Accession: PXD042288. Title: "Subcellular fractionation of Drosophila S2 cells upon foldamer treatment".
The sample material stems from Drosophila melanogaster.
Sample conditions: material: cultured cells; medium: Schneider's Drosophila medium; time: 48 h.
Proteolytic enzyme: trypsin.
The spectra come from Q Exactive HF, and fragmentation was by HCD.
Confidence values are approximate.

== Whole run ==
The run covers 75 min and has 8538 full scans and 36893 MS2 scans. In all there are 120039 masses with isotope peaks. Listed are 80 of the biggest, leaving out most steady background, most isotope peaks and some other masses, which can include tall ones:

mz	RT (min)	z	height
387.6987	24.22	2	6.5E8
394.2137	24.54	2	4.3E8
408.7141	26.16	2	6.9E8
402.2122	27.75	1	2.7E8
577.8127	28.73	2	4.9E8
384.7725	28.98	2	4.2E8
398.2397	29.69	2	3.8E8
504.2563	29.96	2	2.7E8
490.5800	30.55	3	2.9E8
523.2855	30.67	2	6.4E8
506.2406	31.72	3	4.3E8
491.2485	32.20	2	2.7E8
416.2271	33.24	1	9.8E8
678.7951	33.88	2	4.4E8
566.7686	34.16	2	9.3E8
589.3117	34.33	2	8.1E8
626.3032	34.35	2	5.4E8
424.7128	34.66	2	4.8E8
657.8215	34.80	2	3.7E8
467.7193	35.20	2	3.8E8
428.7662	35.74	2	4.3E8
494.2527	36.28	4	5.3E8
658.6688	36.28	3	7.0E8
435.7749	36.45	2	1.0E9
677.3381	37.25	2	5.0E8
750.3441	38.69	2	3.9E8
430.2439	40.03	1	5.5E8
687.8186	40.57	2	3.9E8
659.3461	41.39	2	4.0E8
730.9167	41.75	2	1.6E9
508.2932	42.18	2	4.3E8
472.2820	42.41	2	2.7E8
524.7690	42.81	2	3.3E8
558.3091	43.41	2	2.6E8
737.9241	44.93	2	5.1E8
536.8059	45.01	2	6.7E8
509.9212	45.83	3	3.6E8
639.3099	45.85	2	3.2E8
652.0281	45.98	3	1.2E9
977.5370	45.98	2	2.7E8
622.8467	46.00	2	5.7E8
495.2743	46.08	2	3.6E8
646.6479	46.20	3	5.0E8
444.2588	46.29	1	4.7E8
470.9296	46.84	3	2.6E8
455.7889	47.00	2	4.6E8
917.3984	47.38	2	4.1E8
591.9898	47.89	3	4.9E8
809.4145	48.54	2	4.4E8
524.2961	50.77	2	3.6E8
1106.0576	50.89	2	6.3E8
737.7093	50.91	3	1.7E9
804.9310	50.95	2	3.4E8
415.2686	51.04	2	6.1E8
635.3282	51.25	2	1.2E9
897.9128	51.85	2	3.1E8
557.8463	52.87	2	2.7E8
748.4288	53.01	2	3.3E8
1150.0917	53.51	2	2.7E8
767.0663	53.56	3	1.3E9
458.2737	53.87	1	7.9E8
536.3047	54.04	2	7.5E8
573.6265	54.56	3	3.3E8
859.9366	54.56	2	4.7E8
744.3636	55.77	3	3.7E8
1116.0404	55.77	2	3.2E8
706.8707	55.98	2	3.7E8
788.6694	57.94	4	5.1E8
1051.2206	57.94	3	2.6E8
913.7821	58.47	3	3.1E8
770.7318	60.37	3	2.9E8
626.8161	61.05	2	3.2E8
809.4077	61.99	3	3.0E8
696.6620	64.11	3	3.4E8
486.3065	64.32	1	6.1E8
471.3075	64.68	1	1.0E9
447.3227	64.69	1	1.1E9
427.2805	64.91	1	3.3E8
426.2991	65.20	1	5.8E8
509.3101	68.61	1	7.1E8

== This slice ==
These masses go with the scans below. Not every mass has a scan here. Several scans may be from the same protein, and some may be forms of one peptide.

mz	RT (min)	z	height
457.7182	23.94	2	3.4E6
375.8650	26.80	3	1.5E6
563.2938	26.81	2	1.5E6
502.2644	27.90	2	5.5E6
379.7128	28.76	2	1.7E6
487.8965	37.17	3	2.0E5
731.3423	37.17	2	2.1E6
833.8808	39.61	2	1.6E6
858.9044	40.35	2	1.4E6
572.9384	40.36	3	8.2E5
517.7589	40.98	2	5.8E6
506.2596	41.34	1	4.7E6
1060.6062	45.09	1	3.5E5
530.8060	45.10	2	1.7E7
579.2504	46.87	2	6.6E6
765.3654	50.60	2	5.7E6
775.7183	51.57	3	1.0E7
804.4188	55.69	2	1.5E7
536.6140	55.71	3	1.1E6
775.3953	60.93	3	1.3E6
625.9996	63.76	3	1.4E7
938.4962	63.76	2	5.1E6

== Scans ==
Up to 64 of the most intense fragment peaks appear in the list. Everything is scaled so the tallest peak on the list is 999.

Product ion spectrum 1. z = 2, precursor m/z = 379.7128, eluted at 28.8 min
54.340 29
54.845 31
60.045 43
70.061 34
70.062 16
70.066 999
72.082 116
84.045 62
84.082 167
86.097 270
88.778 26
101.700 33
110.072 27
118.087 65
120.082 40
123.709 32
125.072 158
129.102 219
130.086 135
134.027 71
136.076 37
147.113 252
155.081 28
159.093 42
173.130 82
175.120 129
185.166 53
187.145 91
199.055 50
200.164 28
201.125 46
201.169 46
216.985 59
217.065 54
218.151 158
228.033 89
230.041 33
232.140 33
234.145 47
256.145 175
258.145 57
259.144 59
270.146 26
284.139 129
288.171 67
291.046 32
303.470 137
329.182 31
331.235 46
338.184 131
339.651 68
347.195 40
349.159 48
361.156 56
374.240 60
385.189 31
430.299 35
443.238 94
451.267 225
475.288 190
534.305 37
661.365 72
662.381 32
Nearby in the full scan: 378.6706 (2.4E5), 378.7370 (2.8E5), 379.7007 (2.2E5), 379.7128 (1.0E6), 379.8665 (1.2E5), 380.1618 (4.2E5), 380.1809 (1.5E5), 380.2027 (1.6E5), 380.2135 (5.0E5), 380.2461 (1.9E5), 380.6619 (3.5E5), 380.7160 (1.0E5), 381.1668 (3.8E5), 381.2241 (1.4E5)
Annotated peaks: {"147.113": "y1 +K", "218.151": "y2 +A", "374.240": "y4 +GV", "475.288": "y5 +T", "661.365": "y6 +W", "284.139": "b2 +PW", "385.189": "b3 +T", "129.102": "y1-H2O", "130.086": "y1-NH3", "201.125": "y2-NH3", "256.145": "a2", "258.145": "int TGV", "329.182": "int TGVA", "70.066": "immonium P", "72.082": "immonium V", "84.082": "immonium K-NH3", "159.093": "immonium W"}
Peptide call: PWTGVAK [near certain, 98%]
Source protein: LD23561p (Dmel\CG5854, Q9VCF8)

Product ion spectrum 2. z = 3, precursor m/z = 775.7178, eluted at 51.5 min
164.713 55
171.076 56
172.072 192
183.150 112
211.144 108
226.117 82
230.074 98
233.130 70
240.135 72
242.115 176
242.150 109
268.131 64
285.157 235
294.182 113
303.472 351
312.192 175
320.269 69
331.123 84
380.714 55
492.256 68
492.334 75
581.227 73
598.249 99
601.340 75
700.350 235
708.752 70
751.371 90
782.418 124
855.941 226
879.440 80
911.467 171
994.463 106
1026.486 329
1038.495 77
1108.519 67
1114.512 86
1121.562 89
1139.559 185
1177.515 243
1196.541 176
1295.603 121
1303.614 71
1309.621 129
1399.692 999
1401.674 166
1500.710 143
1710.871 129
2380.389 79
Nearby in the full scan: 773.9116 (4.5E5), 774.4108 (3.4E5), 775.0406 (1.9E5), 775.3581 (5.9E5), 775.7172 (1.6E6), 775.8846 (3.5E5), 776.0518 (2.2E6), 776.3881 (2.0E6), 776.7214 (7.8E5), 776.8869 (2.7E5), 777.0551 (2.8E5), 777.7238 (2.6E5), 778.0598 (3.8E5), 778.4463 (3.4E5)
Annotated peaks: {"782.418": "y6", "911.467": "y7 +E", "1026.486": "y8 +D", "1139.559": "y9 +L", "1399.692": "y11 +PY", "700.350": "y11++", "1710.871": "y14 +PLT", "855.941": "y14++", "172.072": "b2 +NG", "285.157": "b3 +I", "1121.562": "y9-H2O", "268.131": "b3-NH3", "598.249": "b6-NH3", "183.150": "int PL-CO", "211.144": "int PL", "242.150": "int QL", "294.182": "int TPL-H2O", "312.192": "int TPL", "331.123": "int DNT"}
Peptide call: NGIDNTPLTPYLDEEQLQHK [very likely, 90%]
Source protein: LD23561p (Dmel\CG5854, Q9VCF8)

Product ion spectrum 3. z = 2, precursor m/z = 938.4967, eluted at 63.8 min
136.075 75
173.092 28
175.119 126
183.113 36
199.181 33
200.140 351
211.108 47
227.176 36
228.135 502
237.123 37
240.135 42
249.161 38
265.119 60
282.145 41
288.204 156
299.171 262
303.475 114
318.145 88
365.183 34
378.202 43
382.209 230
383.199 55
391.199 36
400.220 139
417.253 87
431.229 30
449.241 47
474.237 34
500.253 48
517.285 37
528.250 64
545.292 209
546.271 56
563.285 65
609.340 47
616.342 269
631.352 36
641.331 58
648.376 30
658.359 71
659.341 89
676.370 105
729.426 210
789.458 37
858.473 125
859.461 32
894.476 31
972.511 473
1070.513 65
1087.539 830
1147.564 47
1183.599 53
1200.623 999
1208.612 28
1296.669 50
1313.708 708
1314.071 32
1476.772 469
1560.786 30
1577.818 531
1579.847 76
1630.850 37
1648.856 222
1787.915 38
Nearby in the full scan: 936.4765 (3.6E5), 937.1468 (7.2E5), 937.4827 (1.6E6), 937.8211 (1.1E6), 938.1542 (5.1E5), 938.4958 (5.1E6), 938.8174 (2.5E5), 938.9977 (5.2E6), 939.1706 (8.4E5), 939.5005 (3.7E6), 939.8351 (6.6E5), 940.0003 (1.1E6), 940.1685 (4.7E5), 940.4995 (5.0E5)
Annotated peaks: {"175.119": "y1 +R", "288.204": "y2 +I", "616.342": "y5 +AQE", "729.426": "y6 +L", "858.473": "y7 +E", "972.511": "y8 +N", "1087.539": "y9 +D", "1200.623": "y10 +L", "1313.708": "y11 +L", "1476.772": "y12 +Y", "1577.818": "y13 +T", "1648.856": "y14 +A", "228.135": "b2 +NL", "299.171": "b3 +A", "400.220": "b4 +T", "563.285": "b5 +Y", "676.370": "b6 +L", "789.458": "b7 +L", "1147.564": "b10 +DNE", "1070.513": "y9-NH3", "1183.599": "y10-NH3", "1560.786": "y13-NH3", "1630.850": "y14-H2O", "211.108": "b2-NH3", "282.145": "b3-NH3", "382.209": "b4-H2O", "658.359": "b6-H2O", "659.341": "b6-NH3", "200.140": "a2", "648.376": "a6", "173.092": "int AT", "199.181": "int LL-CO", "227.176": "int LL", "237.123": "int TY-CO", "265.119": "int TY", "378.202": "int TYL", "449.241": "int LATY", "136.075": "immonium Y"}
Peptide call: NLATYLLDNELAQEIR [near certain, 99%]
Source protein: LD23561p (Dmel\CG5854, Q9VCF8)

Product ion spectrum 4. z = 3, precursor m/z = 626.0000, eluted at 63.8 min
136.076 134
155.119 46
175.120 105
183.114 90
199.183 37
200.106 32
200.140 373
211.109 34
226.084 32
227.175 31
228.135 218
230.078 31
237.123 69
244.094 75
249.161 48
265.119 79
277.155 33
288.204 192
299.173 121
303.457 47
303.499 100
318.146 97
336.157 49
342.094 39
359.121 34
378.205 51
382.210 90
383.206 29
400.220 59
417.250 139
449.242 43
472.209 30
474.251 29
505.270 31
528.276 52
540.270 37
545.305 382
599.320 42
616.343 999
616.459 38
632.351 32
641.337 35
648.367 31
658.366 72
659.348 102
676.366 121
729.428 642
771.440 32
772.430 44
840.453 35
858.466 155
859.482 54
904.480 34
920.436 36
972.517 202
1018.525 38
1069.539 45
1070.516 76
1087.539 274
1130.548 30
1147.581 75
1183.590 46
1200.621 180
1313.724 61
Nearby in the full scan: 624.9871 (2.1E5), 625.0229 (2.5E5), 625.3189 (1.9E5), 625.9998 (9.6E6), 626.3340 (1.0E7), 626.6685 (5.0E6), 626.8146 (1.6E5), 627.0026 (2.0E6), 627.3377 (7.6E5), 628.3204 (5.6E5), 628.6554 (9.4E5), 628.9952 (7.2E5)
Same neutral mass as scan 3, in a different charge state and at about the same time. Shared peaks include scan 3's y2, y5, y6, y7, y8, y9, y10 and y11.
Annotated peaks: {"175.120": "y1 +R", "288.204": "y2 +I", "417.250": "y3 +E", "545.305": "y4 +Q", "616.343": "y5 +A", "729.428": "y6 +L", "858.466": "y7 +E", "972.517": "y8 +N", "1087.539": "y9 +D", "1200.621": "y10 +L", "1313.724": "y11 +L", "228.135": "b2 +NL", "299.173": "b3 +A", "400.220": "b4 +T", "676.366": "b6 +YL", "904.480": "b8 +LD", "1018.525": "b9 +N", "528.276": "y4-NH3", "599.320": "y5-NH3", "840.453": "y7-H2O", "1069.539": "y9-H2O", "1070.516": "y9-NH3", "1183.590": "y10-NH3", "211.109": "b2-NH3", "382.210": "b4-H2O", "659.348": "b6-NH3", "771.440": "b7-H2O", "772.430": "b7-NH3", "1130.548": "b10-NH3", "200.140": "a2", "199.183": "int LL-CO", "200.106": "int AQ", "226.084": "int NE-H2O", "227.175": "int LL", "230.078": "int DN", "237.123": "int TY-CO", "244.094": "int NE", "249.161": "int YL-CO", "265.119": "int TY", "277.155": "int YL", "318.146": "int ATY-H2O", "336.157": "int ATY", "359.121": "int DNE", "378.205": "int TYL", "449.242": "int LATY", "505.270": "int YLLD", "136.076": "immonium Y"}
Peptide call: NLATYLLDNELAQEIR [near certain, 99%]
Source protein: LD23561p (Dmel\CG5854, Q9VCF8)

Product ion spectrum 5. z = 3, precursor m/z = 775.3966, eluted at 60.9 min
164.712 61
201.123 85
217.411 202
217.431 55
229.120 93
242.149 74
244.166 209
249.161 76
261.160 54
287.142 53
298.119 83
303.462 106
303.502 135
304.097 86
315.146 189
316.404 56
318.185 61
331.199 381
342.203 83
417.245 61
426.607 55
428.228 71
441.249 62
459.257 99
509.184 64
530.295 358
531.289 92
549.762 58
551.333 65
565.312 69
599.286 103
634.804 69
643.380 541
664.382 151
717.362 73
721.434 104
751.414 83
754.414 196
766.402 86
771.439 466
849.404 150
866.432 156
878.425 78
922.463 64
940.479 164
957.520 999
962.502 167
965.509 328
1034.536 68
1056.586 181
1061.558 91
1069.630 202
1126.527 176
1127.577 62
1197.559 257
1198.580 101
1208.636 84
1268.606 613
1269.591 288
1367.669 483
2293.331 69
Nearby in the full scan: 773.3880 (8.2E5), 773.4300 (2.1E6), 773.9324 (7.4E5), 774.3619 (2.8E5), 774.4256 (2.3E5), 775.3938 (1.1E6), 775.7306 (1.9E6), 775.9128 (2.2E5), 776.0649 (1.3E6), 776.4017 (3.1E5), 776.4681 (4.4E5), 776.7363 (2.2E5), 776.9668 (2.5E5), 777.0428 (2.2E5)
Annotated peaks: {"244.166": "y2 +PK", "331.199": "y3 +S", "459.257": "y4 +Q", "530.295": "y5 +A", "643.380": "y6 +L", "771.439": "y7 +Q", "957.520": "y8 +W", "1056.586": "y9 +V", "565.312": "b5", "664.382": "b6 +V", "751.414": "b7 +S", "866.432": "b8 +D", "965.509": "b9 +V", "1126.527": "b10 +C[+58.0055]", "1197.559": "b11 +A", "599.286": "b11++", "1268.606": "b12 +A", "634.804": "b12++", "1367.669": "b13 +V", "441.249": "y4-H2O", "754.414": "y7-NH3", "201.123": "int TV", "242.149": "int QL", "304.097": "int C[+58.0055]AA", "315.146": "int WQ", "428.228": "int WQL"}
Peptide call: LNTVHVSDVC[+58.0055]AAVWQLAQSPK [very likely, 90%]
Source protein: LD23561p (Dmel\CG5854, Q9VCF8)

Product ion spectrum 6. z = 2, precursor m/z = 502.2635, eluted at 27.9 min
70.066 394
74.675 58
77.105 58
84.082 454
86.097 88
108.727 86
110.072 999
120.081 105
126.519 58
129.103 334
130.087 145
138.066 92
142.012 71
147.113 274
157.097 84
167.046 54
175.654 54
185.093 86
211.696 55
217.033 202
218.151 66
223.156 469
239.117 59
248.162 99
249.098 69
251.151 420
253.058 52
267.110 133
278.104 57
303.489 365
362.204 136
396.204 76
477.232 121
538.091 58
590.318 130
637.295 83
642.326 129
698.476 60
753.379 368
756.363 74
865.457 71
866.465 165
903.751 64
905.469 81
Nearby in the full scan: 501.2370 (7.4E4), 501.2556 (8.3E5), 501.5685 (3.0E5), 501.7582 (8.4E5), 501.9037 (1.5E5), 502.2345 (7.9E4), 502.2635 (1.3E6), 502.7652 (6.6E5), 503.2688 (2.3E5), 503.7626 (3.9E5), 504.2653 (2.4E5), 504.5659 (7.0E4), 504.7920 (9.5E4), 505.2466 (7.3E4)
Annotated peaks: {"147.113": "y1 +K", "248.162": "y2 +T", "362.204": "y3 +N", "477.232": "y4 +D", "239.117": "y4++", "590.318": "y5 +L", "753.379": "y6 +Y", "866.465": "y7 +L", "251.151": "b2 +HL", "642.326": "b5 +YLD", "756.363": "b6 +N", "129.103": "y1-H2O", "130.087": "y1-NH3", "396.204": "b3-H2O", "223.156": "a2", "84.082": "immonium K-NH3", "86.097": "immonium L/I", "110.072": "immonium H"}
Peptide call: HLYLDNTK [near certain, 99%]
Source protein: LD23561p (Dmel\CG5854, Q9VCF8)

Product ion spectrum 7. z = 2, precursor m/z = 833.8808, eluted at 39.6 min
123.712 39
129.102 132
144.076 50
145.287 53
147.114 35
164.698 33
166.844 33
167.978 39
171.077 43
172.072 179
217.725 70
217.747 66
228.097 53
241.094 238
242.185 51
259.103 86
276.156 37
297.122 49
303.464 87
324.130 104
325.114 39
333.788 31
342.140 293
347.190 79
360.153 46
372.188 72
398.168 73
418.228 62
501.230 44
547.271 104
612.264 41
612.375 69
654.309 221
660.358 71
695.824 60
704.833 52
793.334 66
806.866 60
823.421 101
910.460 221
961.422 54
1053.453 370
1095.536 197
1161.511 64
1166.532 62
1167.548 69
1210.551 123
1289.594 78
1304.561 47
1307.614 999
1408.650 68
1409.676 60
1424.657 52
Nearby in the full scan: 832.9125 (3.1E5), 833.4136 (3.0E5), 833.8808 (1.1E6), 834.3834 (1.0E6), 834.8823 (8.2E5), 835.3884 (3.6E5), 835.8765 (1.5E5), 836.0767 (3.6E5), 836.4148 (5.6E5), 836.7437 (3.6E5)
Annotated peaks: {"147.114": "y1 +K", "276.156": "y2 +E", "347.190": "y3 +A", "418.228": "y4 +A", "547.271": "y5 +E", "660.358": "y6 +L", "823.421": "y7 +Y", "910.460": "y8 +S", "1095.536": "y10 +GQ", "1210.551": "y11 +D", "1307.614": "y12 +P", "654.309": "y12++", "1408.650": "y13 +T", "704.833": "y13++", "172.072": "b2 +NG", "259.103": "b3 +S", "360.153": "b4 +T", "129.102": "y1-H2O", "1289.594": "y12-H2O", "695.824": "y13-H2O++", "241.094": "b3-H2O", "342.140": "b4-H2O", "144.076": "a2", "398.168": "int PDGQ"}
Peptide call: NGSTPDGQSYLEAAEK [near certain, 99%]
Source protein: RE44624p (BcDNA:RE44624, Q8MYY7)

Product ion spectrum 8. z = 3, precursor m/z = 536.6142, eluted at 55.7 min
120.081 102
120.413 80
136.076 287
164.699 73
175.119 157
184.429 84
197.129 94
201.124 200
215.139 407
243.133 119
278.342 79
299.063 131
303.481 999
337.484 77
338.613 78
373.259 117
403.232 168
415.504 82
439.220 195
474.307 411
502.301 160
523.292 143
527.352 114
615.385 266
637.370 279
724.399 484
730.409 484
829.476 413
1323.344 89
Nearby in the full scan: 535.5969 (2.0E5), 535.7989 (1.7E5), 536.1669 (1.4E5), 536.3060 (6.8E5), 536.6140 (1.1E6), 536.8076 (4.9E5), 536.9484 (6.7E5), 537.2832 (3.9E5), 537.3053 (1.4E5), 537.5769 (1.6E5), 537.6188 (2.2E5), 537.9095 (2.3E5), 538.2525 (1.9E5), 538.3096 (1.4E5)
Annotated peaks: {"175.119": "y1 +R", "373.259": "y3 +VV", "474.307": "y4 +T", "637.370": "y5 +Y", "724.399": "y6 +S", "243.133": "b2 +EL", "523.292": "b5-H2O", "215.139": "a2", "136.076": "immonium Y"}
Peptide call: ELANIDDLSYTVVR [very likely, 90%]
Source protein: LD23561p (Dmel\CG5854, Q9VCF8)
Likely interfering peptide: EIVDLVLDR, charge 2, m/z 536.31; its peaks: y3 403.232, y4 502.301, y5 615.385, y6 730.409, y7 829.476

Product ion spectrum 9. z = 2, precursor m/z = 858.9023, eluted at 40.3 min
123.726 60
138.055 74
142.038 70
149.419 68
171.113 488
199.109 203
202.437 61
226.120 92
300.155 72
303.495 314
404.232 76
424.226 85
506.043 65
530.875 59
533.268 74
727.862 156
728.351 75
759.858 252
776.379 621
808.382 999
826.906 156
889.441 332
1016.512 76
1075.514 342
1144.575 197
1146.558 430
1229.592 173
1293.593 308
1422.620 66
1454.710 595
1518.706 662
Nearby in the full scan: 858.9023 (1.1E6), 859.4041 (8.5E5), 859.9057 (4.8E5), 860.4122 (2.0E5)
Annotated peaks: {"533.268": "y4", "889.441": "y7 +LNE", "1075.514": "y8 +W", "1146.558": "y9 +A", "1293.593": "y10 +M(+15.99)", "1518.706": "y12 +PQ", "759.858": "y12++", "808.382": "y13++ +P", "199.109": "b2 +TP", "424.226": "b4 +PQ", "1229.592": "y10-CH4SO", "1454.710": "y12-CH4SO", "727.862": "y12-CH4SO++", "776.379": "y13-CH4SO++", "171.113": "a2", "826.906": "precursor-CH4SO++", "226.120": "int PQ"}
Peptide call: TPPQM(+15.99)AWLNEEQTR [near certain, 99%]
Source protein: LD23561p (Dmel\CG5854, Q9VCF8)

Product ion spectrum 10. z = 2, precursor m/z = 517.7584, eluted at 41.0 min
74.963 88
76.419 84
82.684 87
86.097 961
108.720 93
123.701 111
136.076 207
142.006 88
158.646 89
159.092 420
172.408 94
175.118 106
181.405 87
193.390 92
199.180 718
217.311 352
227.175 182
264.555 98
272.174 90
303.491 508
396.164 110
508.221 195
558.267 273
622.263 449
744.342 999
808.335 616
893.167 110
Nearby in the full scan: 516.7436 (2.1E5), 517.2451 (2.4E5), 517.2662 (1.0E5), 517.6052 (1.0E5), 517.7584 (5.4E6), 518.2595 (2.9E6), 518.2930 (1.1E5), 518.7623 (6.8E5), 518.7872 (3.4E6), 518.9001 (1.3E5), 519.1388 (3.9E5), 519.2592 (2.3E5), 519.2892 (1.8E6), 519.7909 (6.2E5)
Annotated peaks: {"175.118": "y1 +R", "508.221": "y4 +DAM(+15.99)", "622.263": "y5 +N", "808.335": "y6 +W", "227.175": "b2 +LL", "558.267": "y5-CH4SO", "744.342": "y6-CH4SO", "396.164": "y6-NH3++", "199.180": "a2", "86.097": "immonium L/I", "159.092": "immonium W"}
Peptide call: LLWNDAM(+15.99)R [near certain, 99%]
Source protein: LD23561p (Dmel\CG5854, Q9VCF8)

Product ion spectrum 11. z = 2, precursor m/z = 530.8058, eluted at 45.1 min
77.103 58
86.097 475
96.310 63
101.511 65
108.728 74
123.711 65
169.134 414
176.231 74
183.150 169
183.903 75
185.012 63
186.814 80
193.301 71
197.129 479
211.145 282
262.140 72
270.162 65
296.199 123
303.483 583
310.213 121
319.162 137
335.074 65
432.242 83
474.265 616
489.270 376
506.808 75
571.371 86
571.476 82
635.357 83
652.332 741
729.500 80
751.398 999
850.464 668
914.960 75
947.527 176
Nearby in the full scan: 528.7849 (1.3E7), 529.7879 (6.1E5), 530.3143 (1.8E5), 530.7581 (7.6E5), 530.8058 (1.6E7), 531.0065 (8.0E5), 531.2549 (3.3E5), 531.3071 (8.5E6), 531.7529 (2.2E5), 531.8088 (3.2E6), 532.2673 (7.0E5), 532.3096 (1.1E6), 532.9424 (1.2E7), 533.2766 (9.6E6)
Annotated peaks: {"262.140": "y2 +DK", "319.162": "y3 +G", "432.242": "y4 +I", "489.270": "y5 +G", "652.332": "y6 +Y", "751.398": "y7 +V", "850.464": "y8 +V", "947.527": "y9 +P", "474.265": "y9++", "211.145": "b2 +LP", "310.213": "b3 +V", "183.150": "a2", "169.134": "int PV-CO", "197.129": "int PV", "296.199": "int PVV", "86.097": "immonium L/I"}
Peptide call: LPVVYGIGDK [near certain, 99%]
Source protein: LD23561p (Dmel\CG5854, Q9VCF8)

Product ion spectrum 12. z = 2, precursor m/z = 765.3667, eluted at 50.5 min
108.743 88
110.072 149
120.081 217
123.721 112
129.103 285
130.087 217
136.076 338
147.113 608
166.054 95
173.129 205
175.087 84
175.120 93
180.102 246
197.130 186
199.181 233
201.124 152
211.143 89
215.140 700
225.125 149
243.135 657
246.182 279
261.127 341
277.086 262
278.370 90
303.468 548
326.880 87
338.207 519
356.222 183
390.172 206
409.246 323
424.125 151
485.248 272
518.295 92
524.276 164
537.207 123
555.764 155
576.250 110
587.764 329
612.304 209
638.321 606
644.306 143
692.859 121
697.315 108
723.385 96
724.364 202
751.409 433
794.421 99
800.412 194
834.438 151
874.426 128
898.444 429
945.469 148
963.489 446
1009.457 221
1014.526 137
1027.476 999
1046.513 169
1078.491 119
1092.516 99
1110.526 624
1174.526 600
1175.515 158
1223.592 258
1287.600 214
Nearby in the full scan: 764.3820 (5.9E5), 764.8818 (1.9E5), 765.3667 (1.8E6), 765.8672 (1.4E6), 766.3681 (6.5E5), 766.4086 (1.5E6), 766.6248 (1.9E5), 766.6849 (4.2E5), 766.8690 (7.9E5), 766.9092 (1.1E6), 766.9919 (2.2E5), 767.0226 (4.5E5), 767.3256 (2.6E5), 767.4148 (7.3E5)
Annotated peaks: {"147.113": "y1 +K", "246.182": "y2 +V", "409.246": "y3 +Y", "524.276": "y4 +D", "638.321": "y5 +N", "751.409": "y6 +I", "898.444": "y7 +M(+15.99)", "1027.476": "y8 +E", "1174.526": "y9 +M(+15.99)", "587.764": "y9++", "1287.600": "y10 +L", "644.306": "y10++", "243.135": "b2 +EL", "356.222": "b3 +L", "129.103": "y1-H2O", "130.087": "y1-NH3", "834.438": "y7-CH4SO", "963.489": "y8-CH4SO", "1009.457": "y8-H2O", "1110.526": "y9-CH4SO", "555.764": "y9-CH4SO++", "612.304": "y10-CH4SO++", "225.125": "b2-H2O", "338.207": "b3-H2O", "485.248": "b4-H2O", "874.426": "b7-H2O", "215.140": "a2", "261.127": "int LM(+15.99)", "277.086": "int M(+15.99)E", "390.172": "int LM(+15.99)E", "424.125": "int M(+15.99)EM(+15.99)", "537.207": "int LM(+15.99)EM(+15.99)", "136.076": "immonium Y"}
Peptide call: ELLM(+15.99)EM(+15.99)INDYVK [near certain, 99%]
Source protein: LD23561p (Dmel\CG5854, Q9VCF8)

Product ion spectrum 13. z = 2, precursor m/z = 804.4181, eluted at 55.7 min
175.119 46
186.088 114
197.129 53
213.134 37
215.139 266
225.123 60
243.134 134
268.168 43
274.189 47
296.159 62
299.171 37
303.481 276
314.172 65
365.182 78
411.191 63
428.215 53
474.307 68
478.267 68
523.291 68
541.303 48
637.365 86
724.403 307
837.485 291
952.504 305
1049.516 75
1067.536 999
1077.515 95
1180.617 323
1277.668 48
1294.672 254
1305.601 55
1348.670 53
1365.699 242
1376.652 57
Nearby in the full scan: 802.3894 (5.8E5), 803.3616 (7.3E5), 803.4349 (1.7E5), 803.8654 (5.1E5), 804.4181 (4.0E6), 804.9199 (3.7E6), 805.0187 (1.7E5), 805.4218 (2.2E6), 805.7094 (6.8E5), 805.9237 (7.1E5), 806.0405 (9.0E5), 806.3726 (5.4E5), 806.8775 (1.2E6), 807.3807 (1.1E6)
The same neutral mass as scan 8, in a different charge state and at about the same time. Recurring here: that scan's b2, y1, y4, y5 and y6.
Annotated peaks: {"175.119": "y1 +R", "274.189": "y2 +V", "474.307": "y4 +TV", "637.365": "y5 +Y", "724.403": "y6 +S", "837.485": "y7 +L", "952.504": "y8 +D", "1067.536": "y9 +D", "1180.617": "y10 +I", "1294.672": "y11 +N", "1365.699": "y12 +A", "243.134": "b2 +EL", "314.172": "b3 +A", "428.215": "b4 +N", "541.303": "b5 +I", "1049.516": "y9-H2O", "1348.670": "y12-NH3", "225.123": "b2-H2O", "296.159": "b3-H2O", "411.191": "b4-NH3", "523.291": "b5-H2O", "215.139": "a2", "186.088": "int AN", "299.171": "int LAN"}
Peptide call: ELANIDDLSYTVVR [near certain, 99%]
Source protein: LD23561p (Dmel\CG5854, Q9VCF8)

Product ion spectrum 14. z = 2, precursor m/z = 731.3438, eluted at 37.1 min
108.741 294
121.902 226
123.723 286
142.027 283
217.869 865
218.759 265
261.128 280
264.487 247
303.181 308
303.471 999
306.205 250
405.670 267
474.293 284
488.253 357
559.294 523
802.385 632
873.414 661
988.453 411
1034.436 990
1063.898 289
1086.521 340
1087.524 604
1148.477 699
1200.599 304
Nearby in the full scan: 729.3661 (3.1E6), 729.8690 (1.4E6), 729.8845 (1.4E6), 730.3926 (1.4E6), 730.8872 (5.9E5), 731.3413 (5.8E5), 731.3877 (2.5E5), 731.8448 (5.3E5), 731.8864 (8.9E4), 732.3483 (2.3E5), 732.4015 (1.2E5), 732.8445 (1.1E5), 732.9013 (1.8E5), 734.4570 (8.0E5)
Annotated peaks: {"303.181": "y2 +QR", "488.253": "y4 +AN", "559.294": "y5 +A", "802.385": "y7 +NE", "873.414": "y8 +A", "1034.436": "y9 +C[+58.0055]", "1148.477": "y10 +N"}
Peptide call: LSLNC[+58.0055]ANEAANQR [very likely, 90%]
Source protein: LD23561p (Dmel\CG5854, Q9VCF8)

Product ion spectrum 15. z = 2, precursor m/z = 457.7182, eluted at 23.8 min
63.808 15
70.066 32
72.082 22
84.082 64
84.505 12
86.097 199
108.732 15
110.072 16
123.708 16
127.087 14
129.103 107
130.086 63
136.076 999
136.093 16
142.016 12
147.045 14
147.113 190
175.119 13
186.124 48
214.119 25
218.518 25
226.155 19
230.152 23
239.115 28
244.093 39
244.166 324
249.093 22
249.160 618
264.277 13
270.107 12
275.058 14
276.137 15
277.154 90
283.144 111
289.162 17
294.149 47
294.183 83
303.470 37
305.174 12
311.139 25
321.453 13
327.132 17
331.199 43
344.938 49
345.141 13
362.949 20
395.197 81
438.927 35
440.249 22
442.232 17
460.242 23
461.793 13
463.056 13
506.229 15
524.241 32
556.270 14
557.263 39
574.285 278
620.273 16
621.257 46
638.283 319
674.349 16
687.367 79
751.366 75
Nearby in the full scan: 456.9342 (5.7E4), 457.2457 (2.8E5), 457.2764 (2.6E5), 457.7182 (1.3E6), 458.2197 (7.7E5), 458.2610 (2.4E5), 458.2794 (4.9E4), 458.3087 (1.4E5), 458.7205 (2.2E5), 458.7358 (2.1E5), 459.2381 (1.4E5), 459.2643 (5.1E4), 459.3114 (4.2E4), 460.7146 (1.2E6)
Annotated peaks: {"147.113": "y1 +K", "294.149": "y2 +M(+15.99)", "395.197": "y3 +T", "524.241": "y4 +E", "638.283": "y5 +N", "751.366": "y6 +L", "277.154": "b2 +YL", "129.103": "y1-H2O", "130.086": "y1-NH3", "230.152": "y2-CH4SO", "276.137": "y2-H2O", "331.199": "y3-CH4SO", "460.242": "y4-CH4SO", "506.229": "y4-H2O", "574.285": "y5-CH4SO", "620.273": "y5-H2O", "621.257": "y5-NH3", "687.367": "y6-CH4SO", "249.160": "a2", "244.093": "int NE", "327.132": "int NET-H2O", "345.141": "int NET", "84.082": "immonium K-NH3", "86.097": "immonium L/I", "136.076": "immonium Y"}
Peptide call: YLNETM(+15.99)K [near certain, 99%]
Source protein: LD23561p (Dmel\CG5854, Q9VCF8)

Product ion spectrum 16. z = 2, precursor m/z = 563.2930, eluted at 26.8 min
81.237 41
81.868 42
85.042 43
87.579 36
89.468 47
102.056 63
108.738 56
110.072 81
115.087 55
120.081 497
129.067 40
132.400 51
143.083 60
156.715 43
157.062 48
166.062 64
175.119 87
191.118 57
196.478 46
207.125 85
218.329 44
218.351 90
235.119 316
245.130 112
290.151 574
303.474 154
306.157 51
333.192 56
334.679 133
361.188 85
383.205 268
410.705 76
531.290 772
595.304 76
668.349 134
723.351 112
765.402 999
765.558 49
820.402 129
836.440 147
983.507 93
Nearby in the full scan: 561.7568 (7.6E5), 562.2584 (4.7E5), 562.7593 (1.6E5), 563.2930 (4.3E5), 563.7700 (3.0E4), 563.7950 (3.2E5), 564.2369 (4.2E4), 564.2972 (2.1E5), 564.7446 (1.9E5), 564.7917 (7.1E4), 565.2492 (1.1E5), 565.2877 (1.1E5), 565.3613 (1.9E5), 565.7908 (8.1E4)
Annotated peaks: {"175.119": "y1 +R", "333.192": "y3 +TG", "531.290": "y5 +PT", "668.349": "y6 +H", "334.679": "y6++", "765.402": "y7 +P", "383.205": "y7++", "836.440": "y8 +A", "983.507": "y9 +F", "143.083": "b2 +AA", "290.151": "b3 +F", "361.188": "b4 +A", "595.304": "b6 +PH", "115.087": "a2", "207.125": "int PH-CO", "235.119": "int PH", "306.157": "int APH", "110.072": "immonium H", "120.081": "immonium F"}
Peptide call: AAFAPHPTTGR [near certain, 99%]
Source protein: LD23561p (Dmel\CG5854, Q9VCF8)

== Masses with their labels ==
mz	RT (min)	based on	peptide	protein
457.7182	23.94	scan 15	YLNETM(+15.99)K	LD23561p (Q9VCF8)
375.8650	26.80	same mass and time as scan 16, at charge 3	AAFAPHPTTGR	LD23561p (Q9VCF8)
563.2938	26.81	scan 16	AAFAPHPTTGR	LD23561p (Q9VCF8)
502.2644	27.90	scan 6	HLYLDNTK	LD23561p (Q9VCF8)
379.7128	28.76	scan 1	PWTGVAK	LD23561p (Q9VCF8)
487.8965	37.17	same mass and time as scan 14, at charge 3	LSLNC[+58.0055]ANEAANQR	LD23561p (Q9VCF8)
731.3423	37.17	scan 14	LSLNC[+58.0055]ANEAANQR	LD23561p (Q9VCF8)
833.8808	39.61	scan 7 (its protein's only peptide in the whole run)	NGSTPDGQSYLEAAEK	RE44624p (Q8MYY7) (rests on one peptide)
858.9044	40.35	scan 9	TPPQM(+15.99)AWLNEEQTR	LD23561p (Q9VCF8)
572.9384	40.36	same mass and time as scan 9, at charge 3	TPPQM(+15.99)AWLNEEQTR	LD23561p (Q9VCF8)
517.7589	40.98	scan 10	LLWNDAM(+15.99)R	LD23561p (Q9VCF8)
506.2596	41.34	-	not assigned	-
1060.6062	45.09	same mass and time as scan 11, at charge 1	LPVVYGIGDK	LD23561p (Q9VCF8)
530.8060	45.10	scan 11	LPVVYGIGDK	LD23561p (Q9VCF8)
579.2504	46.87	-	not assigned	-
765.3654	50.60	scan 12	ELLM(+15.99)EM(+15.99)INDYVK	LD23561p (Q9VCF8)
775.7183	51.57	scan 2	NGIDNTPLTPYLDEEQLQHK	LD23561p (Q9VCF8)
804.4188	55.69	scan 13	ELANIDDLSYTVVR	LD23561p (Q9VCF8)
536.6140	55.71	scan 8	ELANIDDLSYTVVR	LD23561p (Q9VCF8)
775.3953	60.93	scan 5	LNTVHVSDVC[+58.0055]AAVWQLAQSPK	LD23561p (Q9VCF8)
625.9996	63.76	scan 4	NLATYLLDNELAQEIR	LD23561p (Q9VCF8)
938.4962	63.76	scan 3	NLATYLLDNELAQEIR	LD23561p (Q9VCF8)

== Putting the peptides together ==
- Scans 1, 2, 3, 4, 5, 6, 8, 9, 10, 11, 12, 13, 14, 15 and 16: 13 peptides of LD23561p (Dmel\CG5854, Q9VCF8). These scans cover residues 19-34, 39-52, 74-84, 112-124, 152-158, 166-189, 204-239, 307-334 and 350-361 of its 371 residues.